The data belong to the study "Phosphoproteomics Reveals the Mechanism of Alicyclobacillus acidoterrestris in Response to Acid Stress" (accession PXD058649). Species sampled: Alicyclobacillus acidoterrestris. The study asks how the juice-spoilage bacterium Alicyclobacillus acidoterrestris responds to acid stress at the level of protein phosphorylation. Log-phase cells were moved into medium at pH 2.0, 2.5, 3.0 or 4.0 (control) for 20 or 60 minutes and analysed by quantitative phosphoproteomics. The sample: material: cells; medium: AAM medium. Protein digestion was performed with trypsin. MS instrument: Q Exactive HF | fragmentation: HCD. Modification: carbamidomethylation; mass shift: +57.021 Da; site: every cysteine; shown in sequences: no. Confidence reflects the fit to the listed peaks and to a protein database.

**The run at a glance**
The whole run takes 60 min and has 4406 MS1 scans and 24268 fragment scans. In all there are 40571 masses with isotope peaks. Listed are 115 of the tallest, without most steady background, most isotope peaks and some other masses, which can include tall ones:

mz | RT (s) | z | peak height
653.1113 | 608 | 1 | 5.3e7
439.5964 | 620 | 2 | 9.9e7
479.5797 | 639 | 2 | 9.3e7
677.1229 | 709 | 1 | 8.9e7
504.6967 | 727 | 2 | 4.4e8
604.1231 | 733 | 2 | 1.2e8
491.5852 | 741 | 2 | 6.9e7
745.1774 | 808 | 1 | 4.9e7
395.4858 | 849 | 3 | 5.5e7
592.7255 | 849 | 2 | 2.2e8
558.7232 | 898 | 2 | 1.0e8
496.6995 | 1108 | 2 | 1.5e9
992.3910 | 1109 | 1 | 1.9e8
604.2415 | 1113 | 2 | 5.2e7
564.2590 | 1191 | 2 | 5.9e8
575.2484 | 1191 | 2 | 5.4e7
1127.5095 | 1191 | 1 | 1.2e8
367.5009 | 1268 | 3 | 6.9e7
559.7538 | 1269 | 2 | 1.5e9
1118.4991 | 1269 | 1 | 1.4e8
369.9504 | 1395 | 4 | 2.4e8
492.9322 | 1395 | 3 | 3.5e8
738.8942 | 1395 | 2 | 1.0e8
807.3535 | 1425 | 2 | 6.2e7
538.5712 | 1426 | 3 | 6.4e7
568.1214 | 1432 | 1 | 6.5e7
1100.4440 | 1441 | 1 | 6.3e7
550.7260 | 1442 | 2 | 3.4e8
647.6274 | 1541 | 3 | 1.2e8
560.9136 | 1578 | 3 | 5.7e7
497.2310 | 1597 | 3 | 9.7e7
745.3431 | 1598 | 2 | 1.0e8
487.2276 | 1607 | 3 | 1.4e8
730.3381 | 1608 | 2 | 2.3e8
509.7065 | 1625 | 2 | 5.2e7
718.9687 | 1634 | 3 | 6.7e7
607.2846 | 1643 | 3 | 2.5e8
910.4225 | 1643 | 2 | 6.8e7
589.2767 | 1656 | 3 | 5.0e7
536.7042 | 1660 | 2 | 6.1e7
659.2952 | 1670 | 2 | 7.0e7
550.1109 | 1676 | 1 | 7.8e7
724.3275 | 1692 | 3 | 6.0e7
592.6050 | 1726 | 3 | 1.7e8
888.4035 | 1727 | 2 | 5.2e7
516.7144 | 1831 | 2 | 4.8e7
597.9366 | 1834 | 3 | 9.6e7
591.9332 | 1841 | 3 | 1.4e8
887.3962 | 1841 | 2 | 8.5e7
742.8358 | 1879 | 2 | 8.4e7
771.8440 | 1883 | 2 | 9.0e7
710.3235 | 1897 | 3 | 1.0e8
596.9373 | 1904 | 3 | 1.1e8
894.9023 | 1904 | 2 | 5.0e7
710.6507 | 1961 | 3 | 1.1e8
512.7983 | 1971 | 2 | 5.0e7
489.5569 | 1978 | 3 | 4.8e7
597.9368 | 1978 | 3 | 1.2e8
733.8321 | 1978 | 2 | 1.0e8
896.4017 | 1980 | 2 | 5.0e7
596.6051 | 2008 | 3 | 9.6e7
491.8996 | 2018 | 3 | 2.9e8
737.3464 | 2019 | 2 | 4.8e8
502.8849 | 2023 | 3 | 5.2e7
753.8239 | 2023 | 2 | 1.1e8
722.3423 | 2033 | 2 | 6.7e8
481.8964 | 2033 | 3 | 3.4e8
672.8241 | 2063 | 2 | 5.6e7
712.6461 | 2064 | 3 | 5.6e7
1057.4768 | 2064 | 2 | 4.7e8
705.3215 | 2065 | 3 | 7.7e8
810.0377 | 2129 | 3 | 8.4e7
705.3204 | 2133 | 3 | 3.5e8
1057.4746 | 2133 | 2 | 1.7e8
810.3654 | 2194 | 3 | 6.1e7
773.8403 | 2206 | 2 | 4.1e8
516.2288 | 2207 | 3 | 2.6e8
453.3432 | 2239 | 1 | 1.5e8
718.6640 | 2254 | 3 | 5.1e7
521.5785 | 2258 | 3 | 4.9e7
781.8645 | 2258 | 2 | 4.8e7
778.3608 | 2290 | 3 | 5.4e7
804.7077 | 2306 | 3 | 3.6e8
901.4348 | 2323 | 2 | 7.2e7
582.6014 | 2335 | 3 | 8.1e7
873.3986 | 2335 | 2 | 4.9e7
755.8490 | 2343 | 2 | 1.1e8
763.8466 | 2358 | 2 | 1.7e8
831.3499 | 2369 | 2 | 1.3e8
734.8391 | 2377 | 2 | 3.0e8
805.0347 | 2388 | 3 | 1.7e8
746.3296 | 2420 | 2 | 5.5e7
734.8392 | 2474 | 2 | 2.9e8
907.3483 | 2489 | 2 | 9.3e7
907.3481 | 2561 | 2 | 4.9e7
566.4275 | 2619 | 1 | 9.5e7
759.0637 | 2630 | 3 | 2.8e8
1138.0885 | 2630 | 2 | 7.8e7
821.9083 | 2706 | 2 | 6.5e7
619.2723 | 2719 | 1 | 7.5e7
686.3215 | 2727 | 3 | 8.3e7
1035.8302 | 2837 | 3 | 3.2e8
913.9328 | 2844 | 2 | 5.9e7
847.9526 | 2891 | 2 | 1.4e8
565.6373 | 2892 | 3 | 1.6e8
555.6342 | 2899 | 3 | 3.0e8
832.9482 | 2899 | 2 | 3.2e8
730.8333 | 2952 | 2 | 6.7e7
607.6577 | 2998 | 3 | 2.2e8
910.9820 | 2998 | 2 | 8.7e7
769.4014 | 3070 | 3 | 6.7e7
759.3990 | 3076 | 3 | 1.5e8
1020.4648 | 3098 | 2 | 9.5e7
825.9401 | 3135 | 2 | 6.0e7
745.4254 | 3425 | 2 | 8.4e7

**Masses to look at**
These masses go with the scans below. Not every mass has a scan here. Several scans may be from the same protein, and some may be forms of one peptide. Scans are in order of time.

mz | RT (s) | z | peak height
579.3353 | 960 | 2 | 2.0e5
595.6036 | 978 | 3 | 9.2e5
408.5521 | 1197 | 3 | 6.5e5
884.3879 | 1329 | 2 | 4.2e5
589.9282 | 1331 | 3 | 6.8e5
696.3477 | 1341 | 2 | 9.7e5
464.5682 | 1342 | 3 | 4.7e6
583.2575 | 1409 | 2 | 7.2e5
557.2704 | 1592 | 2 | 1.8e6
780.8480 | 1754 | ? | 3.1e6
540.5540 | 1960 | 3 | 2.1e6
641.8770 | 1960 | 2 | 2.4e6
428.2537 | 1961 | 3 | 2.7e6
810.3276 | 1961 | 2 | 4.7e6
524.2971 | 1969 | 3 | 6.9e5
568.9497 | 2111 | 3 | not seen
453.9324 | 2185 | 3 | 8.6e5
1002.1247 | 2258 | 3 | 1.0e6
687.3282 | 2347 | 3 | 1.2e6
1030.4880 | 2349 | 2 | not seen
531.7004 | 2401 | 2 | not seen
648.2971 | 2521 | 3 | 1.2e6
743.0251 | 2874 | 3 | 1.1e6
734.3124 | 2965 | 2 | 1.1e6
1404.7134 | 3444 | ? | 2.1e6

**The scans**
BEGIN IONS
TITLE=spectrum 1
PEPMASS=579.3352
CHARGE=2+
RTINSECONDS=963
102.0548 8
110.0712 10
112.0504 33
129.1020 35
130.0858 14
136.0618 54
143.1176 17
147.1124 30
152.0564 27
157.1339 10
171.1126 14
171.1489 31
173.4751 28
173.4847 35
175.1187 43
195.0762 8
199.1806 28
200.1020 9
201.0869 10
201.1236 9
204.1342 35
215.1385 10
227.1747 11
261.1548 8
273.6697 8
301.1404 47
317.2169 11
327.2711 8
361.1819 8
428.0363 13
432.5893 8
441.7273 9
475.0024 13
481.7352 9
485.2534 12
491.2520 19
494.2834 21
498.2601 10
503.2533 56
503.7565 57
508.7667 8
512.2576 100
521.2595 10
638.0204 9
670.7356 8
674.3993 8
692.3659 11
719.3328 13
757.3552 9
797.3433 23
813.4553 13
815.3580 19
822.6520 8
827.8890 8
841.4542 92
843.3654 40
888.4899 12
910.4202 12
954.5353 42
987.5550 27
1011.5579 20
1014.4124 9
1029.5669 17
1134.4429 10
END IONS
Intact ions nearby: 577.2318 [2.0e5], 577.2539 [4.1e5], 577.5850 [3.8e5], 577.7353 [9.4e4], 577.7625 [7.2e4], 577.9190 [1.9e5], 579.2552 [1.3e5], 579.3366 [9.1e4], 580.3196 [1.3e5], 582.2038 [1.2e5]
Identified fragments:
y1 +K 147.1124
y2 +G 204.1342
y3 +I 317.2169
y8 888.4899
y9 +V 987.5550
y9^2+ 494.2834
b2 +AV 171.1126
b8 841.4542
b9 +I 954.5353
b10 +G 1011.5579
y1-H2O 129.1020
y1-NH3 130.0858
a2 143.1176
a8 813.4553
immonium E 102.0548
Sequence: AVVQRASEIGK
Confidence: 0.80
Not ruled out: another sequence or form (prob. 0.20)
Source protein: Fructose PTS transporter subunit IIA (K1I37_07050, T0D1E5), if the peptide is right

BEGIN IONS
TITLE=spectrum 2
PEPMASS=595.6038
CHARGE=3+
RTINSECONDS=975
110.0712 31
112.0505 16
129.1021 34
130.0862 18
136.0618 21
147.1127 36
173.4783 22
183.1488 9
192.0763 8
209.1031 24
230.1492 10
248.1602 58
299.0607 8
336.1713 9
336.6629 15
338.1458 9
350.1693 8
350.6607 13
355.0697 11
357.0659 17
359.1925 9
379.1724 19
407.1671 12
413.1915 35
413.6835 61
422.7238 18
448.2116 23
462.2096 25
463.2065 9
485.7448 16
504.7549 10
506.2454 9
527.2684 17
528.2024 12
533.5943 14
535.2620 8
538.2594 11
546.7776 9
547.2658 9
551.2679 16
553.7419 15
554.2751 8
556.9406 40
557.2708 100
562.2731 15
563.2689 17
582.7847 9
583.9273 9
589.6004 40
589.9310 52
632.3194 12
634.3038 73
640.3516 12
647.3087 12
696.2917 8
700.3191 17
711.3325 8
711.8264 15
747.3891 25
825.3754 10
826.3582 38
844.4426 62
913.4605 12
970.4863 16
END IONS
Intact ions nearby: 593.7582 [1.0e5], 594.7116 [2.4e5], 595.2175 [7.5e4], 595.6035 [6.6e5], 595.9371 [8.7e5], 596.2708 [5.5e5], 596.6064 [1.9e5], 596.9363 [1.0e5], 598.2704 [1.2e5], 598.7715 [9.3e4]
Identified fragments:
y1 +K 147.1127
y2 +T 248.1602
y4 +EE 506.2454
y6 +GA 634.3038
y7 +L 747.3891
y8 +P 844.4426
y8^2+ 422.7238
y1-H2O 129.1021
y1-NH3 130.0862
y2-H2O 230.1492
y3-H2O 359.1925
y9-H3PO4 913.4605
y10-H3PO4 970.4863
y10-H3PO4^2+ 485.7448
y11-H3PO4^2+ 554.2751
y13-H3PO4^2+ 632.3194
b4-NH3 407.1671
b5-H2O 463.2065
b6-H2O 562.2731
b7-NH3 700.3191
b7-H2O^2+ 350.1693
b7-NH3^2+ 350.6607
b8-NH3^2+ 379.1724
b11-H3PO4^2+ 527.2684
b14-NH3^2+ 696.2917
precursor-H2O^3+ 589.6004
precursor-NH3^3+ 589.9310
immonium H 110.0712
Sequence: QGTHGVHGS(+79.97)PLGAEETK
Confidence: 0.99
Not ruled out: -
Source protein: Transketolase (tkt, T0BI13)

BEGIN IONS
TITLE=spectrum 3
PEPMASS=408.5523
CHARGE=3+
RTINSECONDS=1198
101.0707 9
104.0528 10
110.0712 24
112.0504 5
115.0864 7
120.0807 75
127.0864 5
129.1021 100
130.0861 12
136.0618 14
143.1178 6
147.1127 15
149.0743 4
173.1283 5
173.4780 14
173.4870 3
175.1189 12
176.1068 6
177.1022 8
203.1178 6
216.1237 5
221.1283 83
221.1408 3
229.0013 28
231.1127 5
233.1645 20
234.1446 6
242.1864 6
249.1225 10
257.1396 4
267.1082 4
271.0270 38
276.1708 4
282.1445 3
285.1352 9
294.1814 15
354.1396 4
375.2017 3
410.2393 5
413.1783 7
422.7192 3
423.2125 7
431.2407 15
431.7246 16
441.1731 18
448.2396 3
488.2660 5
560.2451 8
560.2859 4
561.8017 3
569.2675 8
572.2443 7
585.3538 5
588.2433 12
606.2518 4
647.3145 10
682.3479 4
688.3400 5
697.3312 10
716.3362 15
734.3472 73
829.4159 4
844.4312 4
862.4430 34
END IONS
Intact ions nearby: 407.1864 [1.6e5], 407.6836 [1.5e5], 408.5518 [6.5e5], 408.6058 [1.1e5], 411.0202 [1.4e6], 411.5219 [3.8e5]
Identified fragments:
y1 +K 147.1127
y2 +F 294.1814
y3 +H 431.2407
y3^2+ 216.1237
y4 +E 560.2859
y5 +S 647.3145
y6 +S 734.3472
y7 +K 862.4430
y7^2+ 431.7246
y8^2+ +I 488.2660
y9^2+ +F 561.8017
b2 +TF 249.1225
y1-H2O 129.1021
y1-NH3 130.0861
y2-H2O 276.1708
y6-H2O 716.3362
y7-H2O 844.4312
y7-H2O^2+ 422.7192
y7-NH3^2+ 423.2125
b2-H2O 231.1127
a2 221.1283
int IK 242.1864
int HF-CO 257.1396
int EH 267.1082
int HF 285.1352
int SEH 354.1396
int SSEH 441.1731
immonium H 110.0712
immonium F 120.0807
Sequence: TFIKSSEHFK
Confidence: 0.99
Not ruled out: -
Source protein: Transketolase (tkt, T0BI13)

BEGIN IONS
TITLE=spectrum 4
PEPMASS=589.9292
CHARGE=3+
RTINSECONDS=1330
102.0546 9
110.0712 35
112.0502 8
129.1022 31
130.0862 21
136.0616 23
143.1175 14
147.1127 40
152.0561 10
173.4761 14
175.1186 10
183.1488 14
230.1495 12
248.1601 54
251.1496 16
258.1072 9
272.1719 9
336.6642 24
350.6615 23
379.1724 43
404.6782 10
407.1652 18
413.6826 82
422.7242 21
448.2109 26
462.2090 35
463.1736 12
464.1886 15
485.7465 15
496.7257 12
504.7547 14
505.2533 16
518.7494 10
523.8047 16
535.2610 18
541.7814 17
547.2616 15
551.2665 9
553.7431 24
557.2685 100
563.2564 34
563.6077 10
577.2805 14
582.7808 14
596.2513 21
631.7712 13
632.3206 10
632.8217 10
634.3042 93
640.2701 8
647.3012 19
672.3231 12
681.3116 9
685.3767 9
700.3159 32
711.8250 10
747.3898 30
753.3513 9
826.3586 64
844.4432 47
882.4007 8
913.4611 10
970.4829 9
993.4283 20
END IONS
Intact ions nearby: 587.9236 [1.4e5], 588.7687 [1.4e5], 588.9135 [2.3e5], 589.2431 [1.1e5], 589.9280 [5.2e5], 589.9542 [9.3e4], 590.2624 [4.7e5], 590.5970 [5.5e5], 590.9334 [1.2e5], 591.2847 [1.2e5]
Against scan 2, the neutral mass is about 17.02 Da lighter. Shared peaks include that scan's y1, y2, y6, y7, y8 and y8^2+.
Identified fragments:
y1 +K 147.1127
y2 +T 248.1601
y5 +AEE 577.2805
y6 +G 634.3042
y7 +L 747.3898
y8 +P 844.4432
y8^2+ 422.7242
y13^2+ 681.3116
b4 407.1652
b5 +G 464.1886
b6 +V 563.2564
b7 +H 700.3159
b7^2+ 350.6615
b8^2+ +G 379.1724
b12^2+ 596.2513
b13^2+ +A 631.7712
y1-H2O 129.1022
y1-NH3 130.0862
y2-H2O 230.1495
y9-H3PO4 913.4611
y9-H2O 993.4283
y10-H3PO4 970.4829
y10-H3PO4^2+ 485.7465
y13-H3PO4^2+ 632.3206
b9-H3PO4 826.3586
b9-H3PO4^2+ 413.6826
b10-H3PO4^2+ 462.2090
b11-H3PO4^2+ 518.7494
b12-H3PO4^2+ 547.2616
b13-H3PO4^2+ 582.7808
b14-H3PO4^2+ 647.3012
b15-H3PO4^2+ 711.8250
a6 535.2610
a7 672.3231
precursor-H3PO4^3+ 557.2685
int GAE 258.1072
immonium E 102.0546
immonium H 110.0712
y13-H3PO4^2+ M+1 632.8217
Sequence: (-17.03)-QGTHGVHGS(+79.97)PLGAEETK
Confidence: 0.99
Not ruled out: -
Source protein: Transketolase (tkt, T0BI13)

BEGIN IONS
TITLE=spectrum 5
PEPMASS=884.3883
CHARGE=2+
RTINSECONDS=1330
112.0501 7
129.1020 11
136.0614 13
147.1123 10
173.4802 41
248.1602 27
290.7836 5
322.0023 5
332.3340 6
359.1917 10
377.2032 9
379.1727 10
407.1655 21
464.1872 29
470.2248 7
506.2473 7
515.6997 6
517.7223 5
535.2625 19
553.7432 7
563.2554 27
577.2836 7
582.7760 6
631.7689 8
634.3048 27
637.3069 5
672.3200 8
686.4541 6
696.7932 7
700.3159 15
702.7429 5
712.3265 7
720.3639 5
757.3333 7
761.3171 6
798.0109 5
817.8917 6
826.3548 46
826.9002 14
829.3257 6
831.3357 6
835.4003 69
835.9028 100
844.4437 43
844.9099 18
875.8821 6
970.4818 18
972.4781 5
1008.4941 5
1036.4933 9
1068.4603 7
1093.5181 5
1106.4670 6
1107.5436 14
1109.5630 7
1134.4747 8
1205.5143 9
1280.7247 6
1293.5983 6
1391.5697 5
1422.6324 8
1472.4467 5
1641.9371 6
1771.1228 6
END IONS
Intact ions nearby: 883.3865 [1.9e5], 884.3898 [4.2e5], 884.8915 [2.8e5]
Same neutral mass as scan 4, in a different charge state and at about the same time. Shared peaks include that scan's b7, b8^2+, b13^2+, y1, y2, y5, y6 and y8.
Identified fragments:
y1 +K 147.1123
y2 +T 248.1602
y3 +E 377.2032
y4 +E 506.2473
y5 +A 577.2836
y6 +G 634.3048
y8 +PL 844.4437
y10 +GS(+79.97) 1068.4603
y11 +H 1205.5143
b4 407.1655
b5 +G 464.1872
b6 +V 563.2554
b7 +H 700.3159
b8 +G 757.3333
b8^2+ 379.1727
b11 +S(+79.97)PL 1134.4747
b13^2+ +GA 631.7689
b14 +E 1391.5697
y1-H2O 129.1020
y3-H2O 359.1917
y10-H3PO4 970.4818
y11-H3PO4 1107.5436
b9-H3PO4 826.3548
b11-H3PO4 1036.4933
b12-H3PO4 1093.5181
b13-H3PO4^2+ 582.7760
b14-H3PO4 1293.5983
b15-H3PO4 1422.6324
a6 535.2625
a7 672.3200
precursor-H3PO4^2+ 835.4003
precursor-NH3^2+ 875.8821
precursor-H3PO4^2+ M+1 835.9028
Sequence: (-17.03)-QGTHGVHGS(+79.97)PLGAEETK
Confidence: 0.99
Not ruled out: -
Source protein: Transketolase (tkt, T0BI13)

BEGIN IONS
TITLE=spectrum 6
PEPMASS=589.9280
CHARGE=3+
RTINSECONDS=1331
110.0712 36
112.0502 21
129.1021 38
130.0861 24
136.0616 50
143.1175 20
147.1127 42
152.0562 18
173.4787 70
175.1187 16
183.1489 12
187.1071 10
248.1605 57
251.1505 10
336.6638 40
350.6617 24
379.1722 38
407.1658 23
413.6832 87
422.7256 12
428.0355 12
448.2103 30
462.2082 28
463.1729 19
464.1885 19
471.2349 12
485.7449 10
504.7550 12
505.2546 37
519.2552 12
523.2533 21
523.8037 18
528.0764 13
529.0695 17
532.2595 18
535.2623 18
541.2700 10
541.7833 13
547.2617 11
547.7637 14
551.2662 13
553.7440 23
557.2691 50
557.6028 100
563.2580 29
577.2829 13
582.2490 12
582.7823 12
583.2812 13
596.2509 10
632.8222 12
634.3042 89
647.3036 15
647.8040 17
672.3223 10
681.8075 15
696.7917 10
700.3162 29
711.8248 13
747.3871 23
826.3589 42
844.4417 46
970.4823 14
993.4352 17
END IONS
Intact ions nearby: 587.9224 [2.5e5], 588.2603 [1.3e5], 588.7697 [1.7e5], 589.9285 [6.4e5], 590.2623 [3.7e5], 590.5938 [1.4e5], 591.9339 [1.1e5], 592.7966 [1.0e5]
The same neutral mass as scan 5, in a different charge state and at about the same time. The peaks in common include scan 5's b6, b7, b8^2+, y1, y2, y5, y6 and y8.
Identified fragments:
y1 +K 147.1127
y2 +T 248.1605
y5 +AEE 577.2829
y6 +G 634.3042
y7 +L 747.3871
y8 +P 844.4417
y8^2+ 422.7256
b4 407.1658
b5 +G 464.1885
b6 +V 563.2580
b7 +H 700.3162
b7^2+ 350.6617
b8^2+ +G 379.1722
b12^2+ 596.2509
y1-H2O 129.1021
y1-NH3 130.0861
y9-H2O 993.4352
y10-H3PO4 970.4823
y10-H3PO4^2+ 485.7449
b9-H3PO4 826.3589
b9-H3PO4^2+ 413.6832
b10-H3PO4^2+ 462.2082
b12-H3PO4^2+ 547.2617
b13-H3PO4^2+ 582.7823
b14-H3PO4^2+ 647.3036
b15-H3PO4^2+ 711.8248
a6 535.2623
a7 672.3223
precursor-H3PO4^3+ 557.2691
immonium H 110.0712
b12-H3PO4^2+ M+1 547.7637
precursor-H3PO4^3+ M+1 557.6028
b13-H3PO4^2+ M+1 583.2812
b14-H3PO4^2+ M+1 647.8040
Sequence: (-17.03)-QGTHGVHGS(+79.97)PLGAEETK
Confidence: 0.99
Not ruled out: -
Source protein: Transketolase (tkt, T0BI13)

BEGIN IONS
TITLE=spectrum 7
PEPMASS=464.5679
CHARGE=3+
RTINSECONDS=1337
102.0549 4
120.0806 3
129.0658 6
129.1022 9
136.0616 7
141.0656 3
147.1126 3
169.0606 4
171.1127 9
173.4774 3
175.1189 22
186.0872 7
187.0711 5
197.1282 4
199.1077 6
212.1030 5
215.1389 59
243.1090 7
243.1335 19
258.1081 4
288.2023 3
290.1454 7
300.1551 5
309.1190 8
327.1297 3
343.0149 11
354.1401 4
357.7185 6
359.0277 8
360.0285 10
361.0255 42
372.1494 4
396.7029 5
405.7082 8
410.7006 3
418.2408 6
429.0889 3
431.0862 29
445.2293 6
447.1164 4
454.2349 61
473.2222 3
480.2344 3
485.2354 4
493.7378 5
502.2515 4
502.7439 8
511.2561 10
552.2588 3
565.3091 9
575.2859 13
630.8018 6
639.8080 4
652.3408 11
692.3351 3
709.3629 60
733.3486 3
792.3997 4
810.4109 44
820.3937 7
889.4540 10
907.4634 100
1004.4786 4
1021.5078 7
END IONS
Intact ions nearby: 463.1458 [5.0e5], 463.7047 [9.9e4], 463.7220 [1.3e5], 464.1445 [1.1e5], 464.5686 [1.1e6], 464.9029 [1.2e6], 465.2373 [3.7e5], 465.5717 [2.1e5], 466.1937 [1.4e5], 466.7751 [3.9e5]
Identified fragments:
y1 +R 175.1189
y2 +D 290.1454
y3 +K 418.2408
y4 +F 565.3091
y5 +S 652.3408
y6 +G 709.3629
y7 +T 810.4109
y7^2+ 405.7082
y8 +P 907.4634
y8^2+ 454.2349
y9 +N 1021.5078
y9^2+ 511.2561
y11^2+ +GA 575.2859
y12^2+ +E 639.8080
b2 +LE 243.1335
b3 +G 300.1551
b5 +AN 485.2354
y6-NH3 692.3351
y7-H2O 792.3997
y7-H2O^2+ 396.7029
y8-H2O 889.4540
y8-H2O^2+ 445.2293
y9-NH3 1004.4786
y9-H2O^2+ 502.2515
y9-NH3^2+ 502.7439
y12-H2O^2+ 630.8018
a2 215.1389
int GA 129.0658
int EG-H2O 169.0606
int PT-CO 171.1127
int AN 186.0872
int EG 187.0711
int PT 199.1077
int NP 212.1030
int GAN 243.1090
int EGA 258.1081
int EGAN 372.1494
immonium E 102.0549
immonium F 120.0806
Sequence: LEGANPTGSFKDR
Confidence: 0.99
Not ruled out: -
Source protein: Threonine synthase (thrC, T0DF64)

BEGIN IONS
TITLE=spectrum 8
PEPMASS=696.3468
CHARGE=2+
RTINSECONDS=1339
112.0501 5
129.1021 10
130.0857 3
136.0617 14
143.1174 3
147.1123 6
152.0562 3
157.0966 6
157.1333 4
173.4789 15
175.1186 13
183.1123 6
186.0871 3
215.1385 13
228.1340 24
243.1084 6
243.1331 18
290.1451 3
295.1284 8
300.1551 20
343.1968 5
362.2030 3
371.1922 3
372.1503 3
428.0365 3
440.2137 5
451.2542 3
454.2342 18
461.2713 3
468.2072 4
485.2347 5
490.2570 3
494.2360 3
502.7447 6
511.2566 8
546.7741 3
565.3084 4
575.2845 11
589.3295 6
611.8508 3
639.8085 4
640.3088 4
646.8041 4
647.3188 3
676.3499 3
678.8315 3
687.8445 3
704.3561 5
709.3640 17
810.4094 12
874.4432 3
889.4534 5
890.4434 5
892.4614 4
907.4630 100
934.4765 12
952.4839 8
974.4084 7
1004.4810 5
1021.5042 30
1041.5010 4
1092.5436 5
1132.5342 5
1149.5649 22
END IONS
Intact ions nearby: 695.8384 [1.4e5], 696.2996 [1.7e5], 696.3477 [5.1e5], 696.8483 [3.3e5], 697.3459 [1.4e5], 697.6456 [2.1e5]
The same neutral mass as scan 7, in a different charge state and at about the same time. Shared peaks include scan 7's y6, y7, y8, y8^2+, y9, y9^2+, y11^2+ and y12^2+.
Identified fragments:
y1 +R 175.1186
y2 +D 290.1451
y4 +FK 565.3084
y6 +GS 709.3640
y7 +T 810.4094
y8 +P 907.4630
y8^2+ 454.2342
y9 +N 1021.5042
y9^2+ 511.2566
y10 +A 1092.5436
y10^2+ 546.7741
y11 +G 1149.5649
y11^2+ 575.2845
y12^2+ +E 639.8085
b2 +LE 243.1331
b3 +G 300.1551
b4 +A 371.1922
b5 +N 485.2347
y8-H2O 889.4534
y8-NH3 890.4434
y9-NH3 1004.4810
y9-NH3^2+ 502.7447
y11-NH3 1132.5342
b5-NH3 468.2072
a2 215.1385
a4 343.1968
int AN 186.0871
int GAN 243.1084
int EGAN 372.1503
y12^2+ M+1 640.3088
Sequence: LEGANPTGSFKDR
Confidence: 0.99
Not ruled out: -
Source protein: Threonine synthase (thrC, T0DF64)

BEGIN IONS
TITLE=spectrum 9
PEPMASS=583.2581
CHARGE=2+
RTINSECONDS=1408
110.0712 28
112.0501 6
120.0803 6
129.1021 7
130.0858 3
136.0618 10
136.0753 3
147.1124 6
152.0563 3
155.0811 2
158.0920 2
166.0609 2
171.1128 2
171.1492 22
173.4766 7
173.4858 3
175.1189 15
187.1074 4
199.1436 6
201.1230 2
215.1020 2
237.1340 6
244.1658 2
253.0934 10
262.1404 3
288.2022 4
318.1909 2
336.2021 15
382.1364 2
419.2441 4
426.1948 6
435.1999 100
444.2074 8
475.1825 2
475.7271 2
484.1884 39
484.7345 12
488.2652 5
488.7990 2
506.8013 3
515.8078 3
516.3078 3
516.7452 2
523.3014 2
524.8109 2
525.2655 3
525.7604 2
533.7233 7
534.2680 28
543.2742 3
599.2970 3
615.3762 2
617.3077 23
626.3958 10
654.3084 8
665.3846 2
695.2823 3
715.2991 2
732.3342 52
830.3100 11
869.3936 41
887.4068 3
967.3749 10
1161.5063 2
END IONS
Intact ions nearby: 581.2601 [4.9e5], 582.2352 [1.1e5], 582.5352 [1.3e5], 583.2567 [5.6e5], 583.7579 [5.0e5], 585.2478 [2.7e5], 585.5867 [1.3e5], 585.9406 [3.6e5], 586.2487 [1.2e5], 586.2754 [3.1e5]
Identified fragments:
y1 +R 175.1189
y2 +L 288.2022
y3 +M 419.2441
y6 +DES(+79.97) 830.3100
y7 +H 967.3749
y7^2+ 484.1884
y8^2+ +V 533.7233
b2 +VV 199.1436
b3 +H 336.2021
y1-NH3 158.0920
y4-H3PO4 488.2652
y5-H3PO4 617.3077
y6-H3PO4 732.3342
y7-H3PO4 869.3936
y7-H3PO4^2+ 435.1999
y7-H2O^2+ 475.1825
y8-H3PO4^2+ 484.7345
b3-H2O 318.1909
a2 171.1492
precursor-H3PO4^2+ 534.2680
int VH 237.1340
int HD 253.0934
int HDE 382.1364
immonium H 110.0712
Sequence: VVHDES(+79.97)MLR
Confidence: 0.99
Not ruled out: -
Source protein: Biotin carboxylase (accC, T0C7L7)

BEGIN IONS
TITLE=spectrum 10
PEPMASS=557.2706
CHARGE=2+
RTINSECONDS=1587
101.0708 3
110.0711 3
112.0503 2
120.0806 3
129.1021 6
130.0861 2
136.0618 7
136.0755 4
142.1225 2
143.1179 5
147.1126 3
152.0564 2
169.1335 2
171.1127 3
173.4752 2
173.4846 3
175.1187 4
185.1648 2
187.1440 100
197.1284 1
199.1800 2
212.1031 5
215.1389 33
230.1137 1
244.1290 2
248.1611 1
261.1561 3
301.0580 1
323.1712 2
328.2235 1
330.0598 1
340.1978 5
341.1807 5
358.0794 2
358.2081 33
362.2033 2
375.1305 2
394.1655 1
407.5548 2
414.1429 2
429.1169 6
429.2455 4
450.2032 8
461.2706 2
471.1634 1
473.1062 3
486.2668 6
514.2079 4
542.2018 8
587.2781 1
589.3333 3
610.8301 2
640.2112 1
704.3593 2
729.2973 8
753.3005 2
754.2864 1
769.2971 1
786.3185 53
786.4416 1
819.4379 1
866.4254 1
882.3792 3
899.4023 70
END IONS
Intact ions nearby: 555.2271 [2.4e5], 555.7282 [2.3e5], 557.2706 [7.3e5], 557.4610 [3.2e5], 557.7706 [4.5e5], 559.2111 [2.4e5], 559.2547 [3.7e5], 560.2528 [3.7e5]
Identified fragments:
y1 +K 147.1126
y2 +N 261.1561
y3 +P 358.2081
y4 +A 429.2455
y5 +G 486.2668
y6 +Y(+79.97) 729.2973
y7 +G 786.3185
y8 +I 899.4023
y8^2+ 450.2032
b2 +TI 215.1389
b3 +I 328.2235
y1-H2O 129.1021
y1-NH3 130.0861
y2-NH3 244.1290
y3-H2O 340.1978
y3-NH3 341.1807
y7-NH3 769.2971
y8-NH3 882.3792
b2-H2O 197.1284
a2 187.1440
int IG-CO 143.1179
int IG 171.1127
int PN 212.1031
int GY(+79.97) 301.0580
int GY(+79.97)G 358.0794
int IGY(+79.97) 414.1429
int GY(+79.97)GA 429.1169
int IGY(+79.97)G 471.1634
immonium Y 136.0755
Sequence: TIIGY(+79.97)GAPNK
Confidence: 0.99
Not ruled out: -
Source protein: Transketolase (tkt, T0BI13)

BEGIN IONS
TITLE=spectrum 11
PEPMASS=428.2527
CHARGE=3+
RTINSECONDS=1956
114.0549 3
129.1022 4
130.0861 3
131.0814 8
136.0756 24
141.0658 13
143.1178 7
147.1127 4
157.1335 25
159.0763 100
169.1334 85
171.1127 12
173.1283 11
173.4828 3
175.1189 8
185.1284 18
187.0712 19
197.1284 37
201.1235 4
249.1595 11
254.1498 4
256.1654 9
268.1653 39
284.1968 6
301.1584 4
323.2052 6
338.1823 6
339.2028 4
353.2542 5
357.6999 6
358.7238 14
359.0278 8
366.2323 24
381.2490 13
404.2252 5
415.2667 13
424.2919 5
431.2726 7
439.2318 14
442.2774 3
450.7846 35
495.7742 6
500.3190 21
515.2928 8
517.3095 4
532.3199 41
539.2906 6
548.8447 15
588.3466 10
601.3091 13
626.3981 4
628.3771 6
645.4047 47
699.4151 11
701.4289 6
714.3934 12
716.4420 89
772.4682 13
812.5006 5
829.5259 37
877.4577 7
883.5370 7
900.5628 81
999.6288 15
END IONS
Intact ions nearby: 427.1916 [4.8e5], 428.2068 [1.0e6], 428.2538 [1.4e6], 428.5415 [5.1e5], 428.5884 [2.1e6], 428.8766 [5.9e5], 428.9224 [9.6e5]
Identified fragments:
y1 +K 147.1127
y3 +RQ 431.2726
y4 +T 532.3199
y5 +L 645.4047
y5^2+ 323.2052
y6 +A 716.4420
y6^2+ 358.7238
y7 +L 829.5259
y7^2+ 415.2667
y8 +A 900.5628
y8^2+ 450.7846
y9 +V 999.6288
y9^2+ 500.3190
y10^2+ +P 548.8447
y10^3+ 366.2323
b2 +DA 187.0712
y1-H2O 129.1022
y1-NH3 130.0861
y4-NH3 515.2928
y5-NH3 628.3771
y6-NH3 699.4151
y7-NH3 812.5006
y8-NH3 883.5370
a2 159.0763
int VA-CO 143.1178
int AL-CO 157.1335
int PV-CO 169.1334
int VA 171.1127
int AL 185.1284
int PV 197.1284
int ALA 256.1654
int APV 268.1653
int VAL 284.1968
int APVA 339.2028
int PVAL 381.2490
int ALTR 442.2774
Sequence: DAPVALALTRQK
Confidence: 0.99
Not ruled out: -
Source protein: Transketolase (tkt, T0BI13)

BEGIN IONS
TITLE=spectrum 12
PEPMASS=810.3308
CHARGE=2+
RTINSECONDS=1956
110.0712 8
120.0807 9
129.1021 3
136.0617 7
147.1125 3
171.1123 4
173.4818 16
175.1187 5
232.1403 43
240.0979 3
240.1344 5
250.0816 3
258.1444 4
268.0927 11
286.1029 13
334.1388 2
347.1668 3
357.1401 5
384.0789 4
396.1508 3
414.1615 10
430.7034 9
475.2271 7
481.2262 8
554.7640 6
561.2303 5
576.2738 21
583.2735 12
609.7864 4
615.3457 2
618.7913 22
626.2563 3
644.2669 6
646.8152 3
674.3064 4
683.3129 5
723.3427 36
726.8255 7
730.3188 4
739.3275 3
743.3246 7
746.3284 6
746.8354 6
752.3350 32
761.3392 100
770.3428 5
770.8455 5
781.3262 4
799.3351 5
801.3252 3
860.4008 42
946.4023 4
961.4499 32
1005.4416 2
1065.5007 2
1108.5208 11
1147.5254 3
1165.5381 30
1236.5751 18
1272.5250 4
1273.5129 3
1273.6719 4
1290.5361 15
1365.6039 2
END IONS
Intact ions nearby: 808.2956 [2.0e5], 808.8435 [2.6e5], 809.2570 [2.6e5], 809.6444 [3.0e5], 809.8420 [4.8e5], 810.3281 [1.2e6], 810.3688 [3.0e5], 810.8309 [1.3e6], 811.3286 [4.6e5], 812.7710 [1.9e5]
Identified fragments:
y1 +R 175.1187
y2 +G 232.1403
y3 +D 347.1668
y4 +Q 475.2271
y5 +T 576.2738
y6 +F 723.3427
y7 +H 860.4008
y7^2+ 430.7034
y8 +T 961.4499
y8^2+ 481.2262
y9 +F 1108.5208
y9^2+ 554.7640
y10 +G 1165.5381
y10^2+ 583.2735
y11 +A 1236.5751
y11^2+ 618.7913
y12^2+ +E 683.3129
y13^2+ +S 726.8255
b3 +S(+79.97)SE 384.0789
y10-H2O 1147.5254
y11-H2O^2+ 609.7864
y12-H2O^2+ 674.3064
b3-H3PO4 286.1029
b4-H3PO4 357.1401
b5-H3PO4 414.1615
b6-H3PO4 561.2303
b8-H3PO4 799.3351
b9-H3PO4 946.4023
b12-H3PO4 1290.5361
precursor-H3PO4^2+ 761.3392
precursor-H2O^2+ 801.3252
immonium H 110.0712
immonium F 120.0807
Sequence: S(+79.97)SEAGFTHFTQDGR
Confidence: 0.85
Not ruled out: SS(+79.97)EAGFTHFTQDGR (prob. 0.10)
Positional isomers that this scan does not fully resolve.
Source protein: Cyclic pyranopterin monophosphate synthase (moaC, T0C7I1)

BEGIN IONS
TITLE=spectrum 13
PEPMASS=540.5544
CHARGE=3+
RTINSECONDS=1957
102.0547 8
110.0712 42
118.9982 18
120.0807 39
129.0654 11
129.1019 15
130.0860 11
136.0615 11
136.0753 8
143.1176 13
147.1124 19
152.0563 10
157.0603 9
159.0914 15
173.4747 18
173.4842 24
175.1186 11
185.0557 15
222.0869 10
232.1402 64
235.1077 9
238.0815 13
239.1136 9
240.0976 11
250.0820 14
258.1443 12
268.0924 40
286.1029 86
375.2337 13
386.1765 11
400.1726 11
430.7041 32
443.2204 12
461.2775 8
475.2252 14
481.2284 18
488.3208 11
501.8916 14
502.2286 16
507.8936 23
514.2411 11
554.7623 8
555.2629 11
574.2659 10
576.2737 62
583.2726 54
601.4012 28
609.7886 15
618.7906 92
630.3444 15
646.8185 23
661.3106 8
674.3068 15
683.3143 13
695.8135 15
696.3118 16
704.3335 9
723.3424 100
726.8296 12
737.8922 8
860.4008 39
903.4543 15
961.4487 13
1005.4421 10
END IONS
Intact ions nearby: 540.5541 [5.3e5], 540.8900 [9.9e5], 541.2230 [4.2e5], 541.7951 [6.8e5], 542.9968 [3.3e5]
Same neutral mass as scan 12, in a different charge state and at about the same time. Recurring here: that scan's y7^2+, y8, y8^2+, y9^2+, y10^2+, y11^2+, y12^2+ and y13^2+.
Identified fragments:
y1 +R 175.1186
y2 +G 232.1402
y4 +QD 475.2252
y5 +T 576.2737
y6 +F 723.3424
y7 +H 860.4008
y7^2+ 430.7041
y8 +T 961.4487
y8^2+ 481.2284
y9^2+ +F 554.7623
y10^2+ +G 583.2726
y11^2+ +A 618.7906
y12^2+ +E 683.3143
y13^2+ +S 726.8296
y10-H2O^2+ 574.2659
y11-H2O^2+ 609.7886
y12-H2O^2+ 674.3068
b2-H3PO4 157.0603
b3-H3PO4 286.1029
b8-H3PO4^2+ 400.1726
precursor-H3PO4^3+ 507.8936
int AG 129.0654
int TH 239.1136
int HFTQ 514.2411
immonium E 102.0547
immonium H 110.0712
immonium F 120.0807
y9^2+ M+1 555.2629
Sequence: S(+79.97)SEAGFTHFTQDGR
Confidence: 0.85
Not ruled out: SS(+79.97)EAGFTHFTQDGR (prob. 0.10)
Positional isomers that this scan does not fully resolve.
Source protein: Cyclic pyranopterin monophosphate synthase (moaC, T0C7I1)

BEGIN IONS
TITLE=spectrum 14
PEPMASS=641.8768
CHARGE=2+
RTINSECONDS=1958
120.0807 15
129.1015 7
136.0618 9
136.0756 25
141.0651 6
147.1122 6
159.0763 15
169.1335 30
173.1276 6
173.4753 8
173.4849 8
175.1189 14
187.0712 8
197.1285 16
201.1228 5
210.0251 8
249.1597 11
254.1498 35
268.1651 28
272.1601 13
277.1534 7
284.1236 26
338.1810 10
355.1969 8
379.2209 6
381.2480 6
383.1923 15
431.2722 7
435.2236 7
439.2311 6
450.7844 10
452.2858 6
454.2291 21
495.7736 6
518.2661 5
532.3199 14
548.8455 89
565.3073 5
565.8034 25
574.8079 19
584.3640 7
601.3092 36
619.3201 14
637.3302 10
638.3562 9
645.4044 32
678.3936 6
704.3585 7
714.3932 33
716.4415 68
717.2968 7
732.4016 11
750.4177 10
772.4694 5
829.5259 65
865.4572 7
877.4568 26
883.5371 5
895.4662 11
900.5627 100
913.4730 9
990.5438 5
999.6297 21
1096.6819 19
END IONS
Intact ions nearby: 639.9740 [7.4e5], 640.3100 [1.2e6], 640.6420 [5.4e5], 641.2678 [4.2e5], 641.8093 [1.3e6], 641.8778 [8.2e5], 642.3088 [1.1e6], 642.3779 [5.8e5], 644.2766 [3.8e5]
The same neutral mass as scan 11, in a different charge state and at about the same time. Recurring here: that scan's y4, y5, y6, y7, y8, y8^2+, y9 and y10^2+.
Identified fragments:
y1 +K 147.1122
y3 +RQ 431.2722
y4 +T 532.3199
y5 +L 645.4044
y6 +A 716.4415
y7 +L 829.5259
y8 +A 900.5627
y8^2+ 450.7844
y9 +V 999.6297
y10 +P 1096.6819
y10^2+ 548.8455
y11^2+ +A 584.3640
b2 +DA 187.0712
b3 +P 284.1236
b4 +V 383.1923
b5 +A 454.2291
b7 +LA 638.3562
y1-H2O 129.1015
y8-NH3 883.5371
a2 159.0763
a4 355.1969
int PV-CO 169.1335
int PV 197.1285
int APV 268.1651
int PVAL 381.2480
int PVALA 452.2858
Sequence: DAPVALALTRQK
Confidence: 0.99
Not ruled out: -
Source protein: Transketolase (tkt, T0BI13)

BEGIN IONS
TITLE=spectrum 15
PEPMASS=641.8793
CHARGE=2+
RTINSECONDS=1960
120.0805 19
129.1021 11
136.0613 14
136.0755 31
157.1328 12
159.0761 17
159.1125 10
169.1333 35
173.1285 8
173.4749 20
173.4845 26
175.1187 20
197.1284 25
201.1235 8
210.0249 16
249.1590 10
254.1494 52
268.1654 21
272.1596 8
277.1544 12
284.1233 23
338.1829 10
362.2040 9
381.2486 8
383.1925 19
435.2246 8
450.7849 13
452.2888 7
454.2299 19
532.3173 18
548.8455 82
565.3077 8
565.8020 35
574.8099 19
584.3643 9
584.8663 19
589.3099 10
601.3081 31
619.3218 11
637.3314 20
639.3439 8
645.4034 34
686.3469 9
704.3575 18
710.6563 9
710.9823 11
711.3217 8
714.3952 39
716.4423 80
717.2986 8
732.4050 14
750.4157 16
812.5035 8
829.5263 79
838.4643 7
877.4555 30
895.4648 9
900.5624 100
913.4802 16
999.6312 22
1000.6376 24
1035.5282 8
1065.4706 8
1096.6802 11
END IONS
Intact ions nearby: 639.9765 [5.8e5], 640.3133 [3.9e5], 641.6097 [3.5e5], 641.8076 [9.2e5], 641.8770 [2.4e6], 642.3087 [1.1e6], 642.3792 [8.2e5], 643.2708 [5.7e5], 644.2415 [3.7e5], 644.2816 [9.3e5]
The same precursor as scan 14 and at about the same time. The peaks in common include scan 14's y6, y7, y8, y8^2+, y9, y10, y10^2+ and y11^2+.
Identified fragments:
y4 532.3173
y5 +L 645.4034
y6 +A 716.4423
y7 +L 829.5263
y8 +A 900.5624
y8^2+ 450.7849
y9 +V 999.6312
y10 +P 1096.6802
y10^2+ 548.8455
y11^2+ +A 584.3643
b3 +DAP 284.1233
b4 +V 383.1925
b5 +A 454.2299
y1-H2O 129.1021
y7-NH3 812.5035
a2 159.0761
int PV-CO 169.1333
int PV 197.1284
int APV 268.1654
int PVAL 381.2486
int PVALA 452.2888
y9 M+1 1000.6376
Sequence: DAPVALALTRQK
Confidence: 0.99
Not ruled out: -
Source protein: Transketolase (tkt, T0BI13)

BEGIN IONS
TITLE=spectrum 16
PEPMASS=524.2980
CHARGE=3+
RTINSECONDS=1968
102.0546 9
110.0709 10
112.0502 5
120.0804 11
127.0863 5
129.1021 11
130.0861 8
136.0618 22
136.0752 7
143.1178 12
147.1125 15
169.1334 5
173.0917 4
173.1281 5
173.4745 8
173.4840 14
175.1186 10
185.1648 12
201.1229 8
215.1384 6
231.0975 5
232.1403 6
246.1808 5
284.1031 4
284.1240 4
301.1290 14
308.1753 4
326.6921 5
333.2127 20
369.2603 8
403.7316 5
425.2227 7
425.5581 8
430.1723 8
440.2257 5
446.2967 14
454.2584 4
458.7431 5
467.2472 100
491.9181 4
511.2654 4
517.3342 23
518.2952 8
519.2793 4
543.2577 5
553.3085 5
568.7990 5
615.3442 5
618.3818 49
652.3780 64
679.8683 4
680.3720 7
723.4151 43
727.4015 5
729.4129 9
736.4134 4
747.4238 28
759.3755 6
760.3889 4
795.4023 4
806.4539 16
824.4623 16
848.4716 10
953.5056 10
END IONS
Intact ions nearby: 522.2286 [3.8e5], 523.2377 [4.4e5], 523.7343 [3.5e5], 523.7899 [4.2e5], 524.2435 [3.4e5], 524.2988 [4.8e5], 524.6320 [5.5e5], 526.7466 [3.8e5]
Identified fragments:
y1 +K 147.1125
y2 +V 246.1808
y3 +S 333.2127
y4 +L 446.2967
y5 +A 517.3342
y6 +T 618.3818
y7 +E 747.4238
y8 +T 848.4716
y13^2+ 679.8683
y14^2+ +L 736.4134
b3 +VLR 369.2603
b6 +PAD 652.3780
b6^2+ 326.6921
b7 +A 723.4151
b8 +T 824.4623
b9 +E 953.5056
y1-H2O 129.1021
y1-NH3 130.0861
y4-NH3^2+ 215.1384
y7-H2O 729.4129
y14-H2O^2+ 727.4015
b8-H2O 806.4539
b8-H2O^2+ 403.7316
a2 185.1648
precursor-H2O^3+ 518.2952
int AT 173.0917
int LS-CO 173.1281
int LS 201.1229
int TE 231.0975
int PAD 284.1240
int RPAD 440.2257
immonium E 102.0546
y13^2+ M+1 680.3720
Sequence: VLRPADATETALSVK
Confidence: 0.99
Not ruled out: -
Source protein: Transketolase (tkt, T0BI13)

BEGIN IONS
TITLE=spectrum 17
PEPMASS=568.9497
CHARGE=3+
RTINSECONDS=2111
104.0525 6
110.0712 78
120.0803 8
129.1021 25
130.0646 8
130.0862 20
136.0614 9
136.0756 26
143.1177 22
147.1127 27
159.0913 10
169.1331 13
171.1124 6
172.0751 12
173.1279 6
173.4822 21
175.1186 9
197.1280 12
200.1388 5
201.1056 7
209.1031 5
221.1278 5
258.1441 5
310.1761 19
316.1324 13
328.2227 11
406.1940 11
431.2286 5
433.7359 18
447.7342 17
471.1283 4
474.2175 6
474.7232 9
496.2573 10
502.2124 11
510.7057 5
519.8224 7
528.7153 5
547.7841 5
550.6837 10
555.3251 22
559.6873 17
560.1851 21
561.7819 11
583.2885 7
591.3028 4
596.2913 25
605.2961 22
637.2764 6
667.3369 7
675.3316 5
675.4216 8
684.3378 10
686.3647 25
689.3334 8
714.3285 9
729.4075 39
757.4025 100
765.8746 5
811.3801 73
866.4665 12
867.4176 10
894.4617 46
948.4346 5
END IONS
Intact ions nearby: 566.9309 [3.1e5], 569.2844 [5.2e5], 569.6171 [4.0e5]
Identified fragments:
y1 +K 147.1127
y2 +Y 310.1761
y3 +W 496.2573
y4 +S 583.2885
y5 +M 714.3285
y6 +P 811.3801
y6^2+ 406.1940
y7 +H 948.4346
y7^2+ 474.7232
b5 555.3251
b6 +M 686.3647
b7 +A 757.4025
b8 +H 894.4617
b8^2+ 447.7342
b10^2+ +PM 561.7819
b11^2+ +S 605.2961
y1-H2O 129.1021
y1-NH3 130.0862
b2-NH3^2+ 120.0803
b11-H2O^2+ 596.2913
b12-H2O^2+ 689.3334
a7 729.4075
a8 866.4665
int VA-CO 143.1177
int VA 171.1124
int AH 209.1031
int PMS 316.1324
int PMSW 502.2124
immonium M 104.0525
immonium H 110.0712
immonium Y 136.0756
immonium W 159.0913
Sequence: RVAVEMAHPMSWYK
Confidence: 0.99
Not ruled out: -
Source protein: Transketolase (tkt, T0BI13)

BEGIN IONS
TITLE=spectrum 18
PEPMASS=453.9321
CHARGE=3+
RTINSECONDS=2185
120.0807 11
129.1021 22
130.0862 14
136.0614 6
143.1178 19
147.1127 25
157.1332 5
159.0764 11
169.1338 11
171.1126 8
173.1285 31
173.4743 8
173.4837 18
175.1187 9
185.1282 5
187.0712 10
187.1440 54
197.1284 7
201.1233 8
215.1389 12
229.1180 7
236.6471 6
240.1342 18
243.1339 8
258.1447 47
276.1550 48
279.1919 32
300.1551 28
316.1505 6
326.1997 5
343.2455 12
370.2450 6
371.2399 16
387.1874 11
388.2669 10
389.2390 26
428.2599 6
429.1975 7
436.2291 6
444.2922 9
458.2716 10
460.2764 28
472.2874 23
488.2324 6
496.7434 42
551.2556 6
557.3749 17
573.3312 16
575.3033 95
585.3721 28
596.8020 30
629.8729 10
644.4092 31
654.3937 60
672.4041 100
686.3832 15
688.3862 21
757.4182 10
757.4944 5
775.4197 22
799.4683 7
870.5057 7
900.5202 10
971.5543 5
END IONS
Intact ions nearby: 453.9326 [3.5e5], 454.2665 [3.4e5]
Identified fragments:
y1 +K 147.1127
y2 +E 276.1550
y3 +I 389.2390
y4 +A 460.2764
y5 +D 575.3033
y6 +I 688.3862
y7 +S 775.4197
y10^2+ +RTL 573.3312
y11^2+ +I 629.8729
b2 +TI 215.1389
b3 +R 371.2399
b4 +T 472.2874
b4^2+ 236.6471
b5 +L 585.3721
b6 +S 672.4041
b8 +ID 900.5202
b9 +A 971.5543
y1-H2O 129.1021
y1-NH3 130.0862
y2-H2O 258.1447
b2-H2O 197.1284
b6-H2O 654.3937
a2 187.1440
a3 343.2455
a4 444.2922
a5 557.3749
a6 644.4092
int AI-CO 157.1332
int DA-CO 159.0764
int LS-CO 173.1285
int AI 185.1282
int DA 187.0712
int LS 201.1233
int ID 229.1180
int IE 243.1339
int IDA 300.1551
int SID 316.1505
int SIDA 387.1874
int DAIE 429.1975
int RTLS 458.2716
Sequence: TIRTLSIDAIEK
Confidence: 0.99
Not ruled out: -
Source protein: Transketolase (tkt, T0BI13)

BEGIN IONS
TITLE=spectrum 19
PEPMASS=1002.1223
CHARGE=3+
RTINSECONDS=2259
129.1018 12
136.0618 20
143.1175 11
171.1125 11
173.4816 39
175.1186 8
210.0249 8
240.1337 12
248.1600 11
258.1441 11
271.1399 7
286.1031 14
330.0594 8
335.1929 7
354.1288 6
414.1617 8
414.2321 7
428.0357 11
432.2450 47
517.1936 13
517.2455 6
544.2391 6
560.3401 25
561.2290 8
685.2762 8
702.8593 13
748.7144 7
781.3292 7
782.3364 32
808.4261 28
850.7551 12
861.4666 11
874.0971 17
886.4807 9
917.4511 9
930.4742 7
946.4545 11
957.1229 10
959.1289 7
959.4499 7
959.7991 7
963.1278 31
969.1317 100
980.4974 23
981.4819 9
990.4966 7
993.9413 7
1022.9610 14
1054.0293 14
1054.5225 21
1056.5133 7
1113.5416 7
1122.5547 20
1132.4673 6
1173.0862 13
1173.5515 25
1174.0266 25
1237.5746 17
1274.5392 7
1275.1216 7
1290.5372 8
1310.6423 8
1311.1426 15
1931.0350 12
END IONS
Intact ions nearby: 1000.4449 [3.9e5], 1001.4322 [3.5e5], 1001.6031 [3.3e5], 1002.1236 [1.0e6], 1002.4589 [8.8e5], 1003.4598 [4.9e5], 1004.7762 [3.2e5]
Identified fragments:
y2 +TK 248.1600
y3 +S 335.1929
y4 +P 432.2450
y5 +K 560.3401
y8 +VSD 861.4666
y15^2+ 808.4261
y18^2+ +TQD 980.4974
y19^2+ +F 1054.0293
y20^2+ +H 1122.5547
y21^2+ +T 1173.0862
y23^2+ +GF 1275.1216
y24^2+ +A 1310.6423
y24^3+ 874.0971
y1-H2O 129.1018
y4-H2O 414.2321
y20-H2O^2+ 1113.5416
b3-H3PO4 286.1031
b5-H3PO4 414.1617
b6-H3PO4 561.2290
b12-H3PO4 1290.5372
b19-H3PO4^2+ 1022.9610
b23-H3PO4^2+ 1237.5746
precursor-H3PO4^3+ 969.1317
y19^2+ M+1 1054.5225
y24^2+ M+1 1311.1426
Sequence: S(+79.97)SEAGFTHFTQDGRPVMVDVSDKPSTK with an M+1 precursor
Confidence: 0.55
Not ruled out: SS(+79.97)EAGFTHFTQDGRPVMVDVSDKPSTK with an M+1 precursor (prob. 0.45)
Positional isomers that this scan does not fully resolve.
Source protein: Cyclic pyranopterin monophosphate synthase (moaC, T0C7I1)

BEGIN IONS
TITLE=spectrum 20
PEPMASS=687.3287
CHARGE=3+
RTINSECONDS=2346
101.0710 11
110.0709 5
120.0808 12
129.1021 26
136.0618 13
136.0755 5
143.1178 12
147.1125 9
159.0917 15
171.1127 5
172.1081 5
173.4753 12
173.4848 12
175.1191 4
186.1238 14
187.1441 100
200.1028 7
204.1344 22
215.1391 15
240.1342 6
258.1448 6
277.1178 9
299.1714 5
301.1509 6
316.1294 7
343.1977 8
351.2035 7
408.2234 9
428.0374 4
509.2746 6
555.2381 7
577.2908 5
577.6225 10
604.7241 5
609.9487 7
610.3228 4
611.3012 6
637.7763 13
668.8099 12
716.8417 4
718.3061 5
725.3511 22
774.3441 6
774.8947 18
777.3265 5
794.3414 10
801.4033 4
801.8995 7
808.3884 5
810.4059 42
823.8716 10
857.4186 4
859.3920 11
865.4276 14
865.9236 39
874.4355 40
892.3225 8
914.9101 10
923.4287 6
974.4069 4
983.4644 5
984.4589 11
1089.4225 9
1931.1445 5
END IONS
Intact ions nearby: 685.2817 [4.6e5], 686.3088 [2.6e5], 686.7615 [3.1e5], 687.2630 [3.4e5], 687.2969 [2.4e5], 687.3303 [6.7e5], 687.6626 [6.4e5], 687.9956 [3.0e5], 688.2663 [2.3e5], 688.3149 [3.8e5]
Identified fragments:
y1 +K 147.1125
y2 +G 204.1344
y3 +F 351.2035
y4 +G 408.2234
y5 +T 509.2746
y6 +T 610.3228
y7 +S(+79.97) 777.3265
y13^2+ 774.3441
y14^2+ +V 823.8716
y15^2+ +A 859.3920
y16^2+ +Q 923.4287
b2 +TI 215.1391
b3 +Q 343.1977
y1-H2O 129.1021
y2-H2O 186.1238
y8-H3PO4 808.3884
y11-H3PO4^2+ 611.3012
y12-H3PO4^2+ 668.8099
y13-H3PO4^2+ 725.3511
y14-H3PO4^2+ 774.8947
y15-H3PO4^2+ 810.4059
y16-H3PO4^2+ 874.4355
y16-NH3^2+ 914.9101
a2 187.1441
int AV-CO 143.1178
int AV 171.1127
int QA-CO 172.1081
int QA 200.1028
int QAV 299.1714
immonium Q 101.0710
immonium F 120.0808
Sequence: TIQAVLDREQES(+79.97)TTGFGK
Confidence: 0.95
Not ruled out: -
Source protein: Fructose PTS transporter subunit IIA (K1I37_07050, T0D1E5)

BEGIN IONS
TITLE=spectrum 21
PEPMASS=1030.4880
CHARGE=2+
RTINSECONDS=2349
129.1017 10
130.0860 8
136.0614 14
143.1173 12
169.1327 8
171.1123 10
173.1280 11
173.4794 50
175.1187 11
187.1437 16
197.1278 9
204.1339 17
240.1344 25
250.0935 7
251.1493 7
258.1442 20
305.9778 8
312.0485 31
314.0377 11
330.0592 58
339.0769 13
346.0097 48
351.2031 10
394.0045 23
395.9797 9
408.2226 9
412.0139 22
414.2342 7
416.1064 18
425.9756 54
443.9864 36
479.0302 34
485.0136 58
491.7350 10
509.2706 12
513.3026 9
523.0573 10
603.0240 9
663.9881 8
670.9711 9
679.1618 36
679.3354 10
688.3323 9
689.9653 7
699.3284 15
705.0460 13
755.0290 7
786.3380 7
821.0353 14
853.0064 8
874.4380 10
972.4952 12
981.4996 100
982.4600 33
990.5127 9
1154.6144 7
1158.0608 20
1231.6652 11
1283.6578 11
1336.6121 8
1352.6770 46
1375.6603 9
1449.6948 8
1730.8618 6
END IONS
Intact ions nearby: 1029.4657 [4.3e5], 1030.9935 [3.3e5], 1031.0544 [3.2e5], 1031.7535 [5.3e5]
Same neutral mass as scan 20, in a different charge state and at about the same time. The peaks in common include scan 20's y2, y3, y4 and y5.
Identified fragments:
y2 +GK 204.1339
y3 +F 351.2031
y4 +G 408.2226
y5 +T 509.2706
b4 414.2342
b5 +V 513.3026
b10 1154.6144
b11 +E 1283.6578
y1-H2O 129.1017
y1-NH3 130.0860
y7-H3PO4 679.3354
y12-H3PO4 1336.6121
y13-H3PO4 1449.6948
y16-H3PO4^2+ 874.4380
b2-H2O 197.1278
b12-H3PO4 1352.6770
a2 187.1437
precursor-H3PO4^2+ 981.4996
Sequence: TIQAVLDREQES(+79.97)TTGFGK
Confidence: 0.85
Not ruled out: TIQAVLDREQEST(+79.97)TGFGK (prob. 0.15)
Positional isomers that this scan does not fully resolve.
Source protein: Fructose PTS transporter subunit IIA (K1I37_07050, T0D1E5)

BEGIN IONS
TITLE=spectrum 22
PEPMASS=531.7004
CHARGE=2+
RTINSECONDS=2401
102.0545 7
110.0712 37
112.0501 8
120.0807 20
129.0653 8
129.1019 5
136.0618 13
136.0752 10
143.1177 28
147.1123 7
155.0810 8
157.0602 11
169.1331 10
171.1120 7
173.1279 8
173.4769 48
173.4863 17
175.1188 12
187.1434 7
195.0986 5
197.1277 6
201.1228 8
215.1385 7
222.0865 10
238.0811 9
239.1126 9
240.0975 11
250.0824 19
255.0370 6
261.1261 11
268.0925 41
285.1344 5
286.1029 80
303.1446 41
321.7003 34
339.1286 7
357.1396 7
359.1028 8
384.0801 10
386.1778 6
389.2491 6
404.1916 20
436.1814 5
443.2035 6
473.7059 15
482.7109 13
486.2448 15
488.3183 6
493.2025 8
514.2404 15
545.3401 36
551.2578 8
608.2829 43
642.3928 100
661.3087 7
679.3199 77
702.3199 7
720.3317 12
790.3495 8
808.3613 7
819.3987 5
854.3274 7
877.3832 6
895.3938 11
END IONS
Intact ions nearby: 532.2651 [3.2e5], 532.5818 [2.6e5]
Compared with scan 12, the neutral mass is about 557.26 Da lighter. The peaks in common include that scan's b3. Shifted by that mass: scan 12's y7 to 303.1446 (y2 here), y8 to 404.1916 (y3 here), y9 to 551.2578 (y4 here), y10 to 608.2829 (y5 here), y11 to 679.3199 (y6 here).
Identified fragments:
y2 +HF 303.1446
y3 +T 404.1916
y4 +F 551.2578
y5 +G 608.2829
y6 +A 679.3199
y7 +E 808.3613
y8 +S 895.3938
b2 +S(+79.97)S 255.0370
b3 +E 384.0801
y2-H2O 285.1344
y3-H2O 386.1778
y6-H2O 661.3087
y7-H2O 790.3495
y8-H2O 877.3832
b2-H3PO4 157.0602
b3-H3PO4 286.1029
b4-H3PO4 357.1396
precursor-H3PO4^2+ 482.7109
int GFTH 443.2035
immonium E 102.0545
immonium H 110.0712
immonium F 120.0807
Sequence: S(+79.97)SEAGFTHF
Confidence: 0.55
Not ruled out: SS(+79.97)EAGFTHF (prob. 0.45)
Positional isomers that this scan does not fully resolve.
Source protein: Cyclic pyranopterin monophosphate synthase (moaC, T0C7I1)

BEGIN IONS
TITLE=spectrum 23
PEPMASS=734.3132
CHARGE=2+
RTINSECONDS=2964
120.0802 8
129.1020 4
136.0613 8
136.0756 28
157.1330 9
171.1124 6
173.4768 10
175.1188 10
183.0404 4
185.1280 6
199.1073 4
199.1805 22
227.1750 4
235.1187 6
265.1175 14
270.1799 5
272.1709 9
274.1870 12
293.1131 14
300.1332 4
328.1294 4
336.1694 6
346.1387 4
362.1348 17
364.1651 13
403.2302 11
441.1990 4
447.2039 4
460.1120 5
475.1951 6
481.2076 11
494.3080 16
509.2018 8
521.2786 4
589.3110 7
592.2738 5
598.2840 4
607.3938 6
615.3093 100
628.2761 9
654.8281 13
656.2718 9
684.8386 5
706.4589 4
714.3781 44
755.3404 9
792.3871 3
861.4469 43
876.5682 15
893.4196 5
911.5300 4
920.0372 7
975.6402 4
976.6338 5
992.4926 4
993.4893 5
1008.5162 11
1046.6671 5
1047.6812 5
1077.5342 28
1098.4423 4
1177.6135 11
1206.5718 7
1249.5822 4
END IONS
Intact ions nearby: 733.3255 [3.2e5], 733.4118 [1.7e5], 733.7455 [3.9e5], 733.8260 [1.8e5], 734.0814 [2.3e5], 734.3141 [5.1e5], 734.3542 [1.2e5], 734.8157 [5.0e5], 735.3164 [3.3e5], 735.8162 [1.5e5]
Identified fragments:
y1 +R 175.1188
y2 +V 274.1870
y3 +E 403.2302
y5 +PD 615.3093
y6 +V 714.3781
y7 +F 861.4469
y8 +F 1008.5162
b2 +YE 293.1131
b3 +S(+79.97) 460.1120
y5-NH3 598.2840
y9-H3PO4 1077.5342
y10-H3PO4 1206.5718
b3-H3PO4 362.1348
b4-H3PO4 509.2018
b5-H3PO4 656.2718
b6-H3PO4 755.3404
a2 265.1175
int VPDE 441.1990
immonium F 120.0802
immonium Y 136.0756
Sequence: YES(+79.97)FFVPDEVR
Confidence: 0.99
Not ruled out: -
Source protein: Transketolase (tkt, T0BI13)

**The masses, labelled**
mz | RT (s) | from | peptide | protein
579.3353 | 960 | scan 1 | AVVQRASEIGK (uncertain) | Fructose PTS transporter subunit IIA (T0D1E5), if the peptide is right
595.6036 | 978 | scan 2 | QGTHGVHGS(+79.97)PLGAEETK | tkt
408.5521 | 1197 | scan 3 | TFIKSSEHFK | tkt
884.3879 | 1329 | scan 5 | (-17.03)-QGTHGVHGS(+79.97)PLGAEETK | tkt
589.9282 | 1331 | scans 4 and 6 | (-17.03)-QGTHGVHGS(+79.97)PLGAEETK | tkt
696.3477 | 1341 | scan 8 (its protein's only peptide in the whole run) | LEGANPTGSFKDR | thrC (rests on one peptide)
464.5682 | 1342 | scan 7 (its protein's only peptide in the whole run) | LEGANPTGSFKDR | thrC (rests on one peptide)
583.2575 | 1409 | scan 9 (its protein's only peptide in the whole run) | VVHDES(+79.97)MLR | accC (rests on one peptide)
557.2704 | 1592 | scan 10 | TIIGY(+79.97)GAPNK | tkt
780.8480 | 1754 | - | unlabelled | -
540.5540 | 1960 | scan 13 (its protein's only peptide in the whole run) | S(+79.97)SEAGFTHFTQDGR (site uncertain) | moaC (rests on one peptide)
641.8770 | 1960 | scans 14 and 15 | DAPVALALTRQK | tkt
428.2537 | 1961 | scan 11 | DAPVALALTRQK | tkt
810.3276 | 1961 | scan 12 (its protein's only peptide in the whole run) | S(+79.97)SEAGFTHFTQDGR (site uncertain) | moaC (rests on one peptide)
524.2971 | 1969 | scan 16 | VLRPADATETALSVK | tkt
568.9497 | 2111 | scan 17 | RVAVEMAHPMSWYK | tkt
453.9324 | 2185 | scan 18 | TIRTLSIDAIEK | tkt
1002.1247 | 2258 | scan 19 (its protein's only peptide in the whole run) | S(+79.97)SEAGFTHFTQDGRPVMVDVSDKPSTK with an M+1 precursor (site uncertain) | moaC (rests on one peptide)
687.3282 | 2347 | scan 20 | TIQAVLDREQES(+79.97)TTGFGK | Fructose PTS transporter subunit IIA (T0D1E5)
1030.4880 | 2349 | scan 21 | TIQAVLDREQES(+79.97)TTGFGK (site uncertain) | Fructose PTS transporter subunit IIA (T0D1E5)
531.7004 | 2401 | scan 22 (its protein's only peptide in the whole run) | S(+79.97)SEAGFTHF (site uncertain) | moaC (rests on one peptide)
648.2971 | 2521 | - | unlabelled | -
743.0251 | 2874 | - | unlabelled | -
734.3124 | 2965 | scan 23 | YES(+79.97)FFVPDEVR | tkt
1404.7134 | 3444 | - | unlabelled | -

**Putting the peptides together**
- Scans 2, 3, 4, 5, 6, 10, 11, 14, 15, 16, 17, 18 and 23: 8 peptides of Transketolase (tkt, T0BI13). These scans cover residues 13-24, 248-274, 284-294, 385-394, 488-502, 509-520 and 606-619 of its 663 residues.
- Scans 12, 13, 19 and 22: 3 peptides of Cyclic pyranopterin monophosphate synthase (moaC, T0C7I1). These scans cover residues 2-28 of its 171 residues.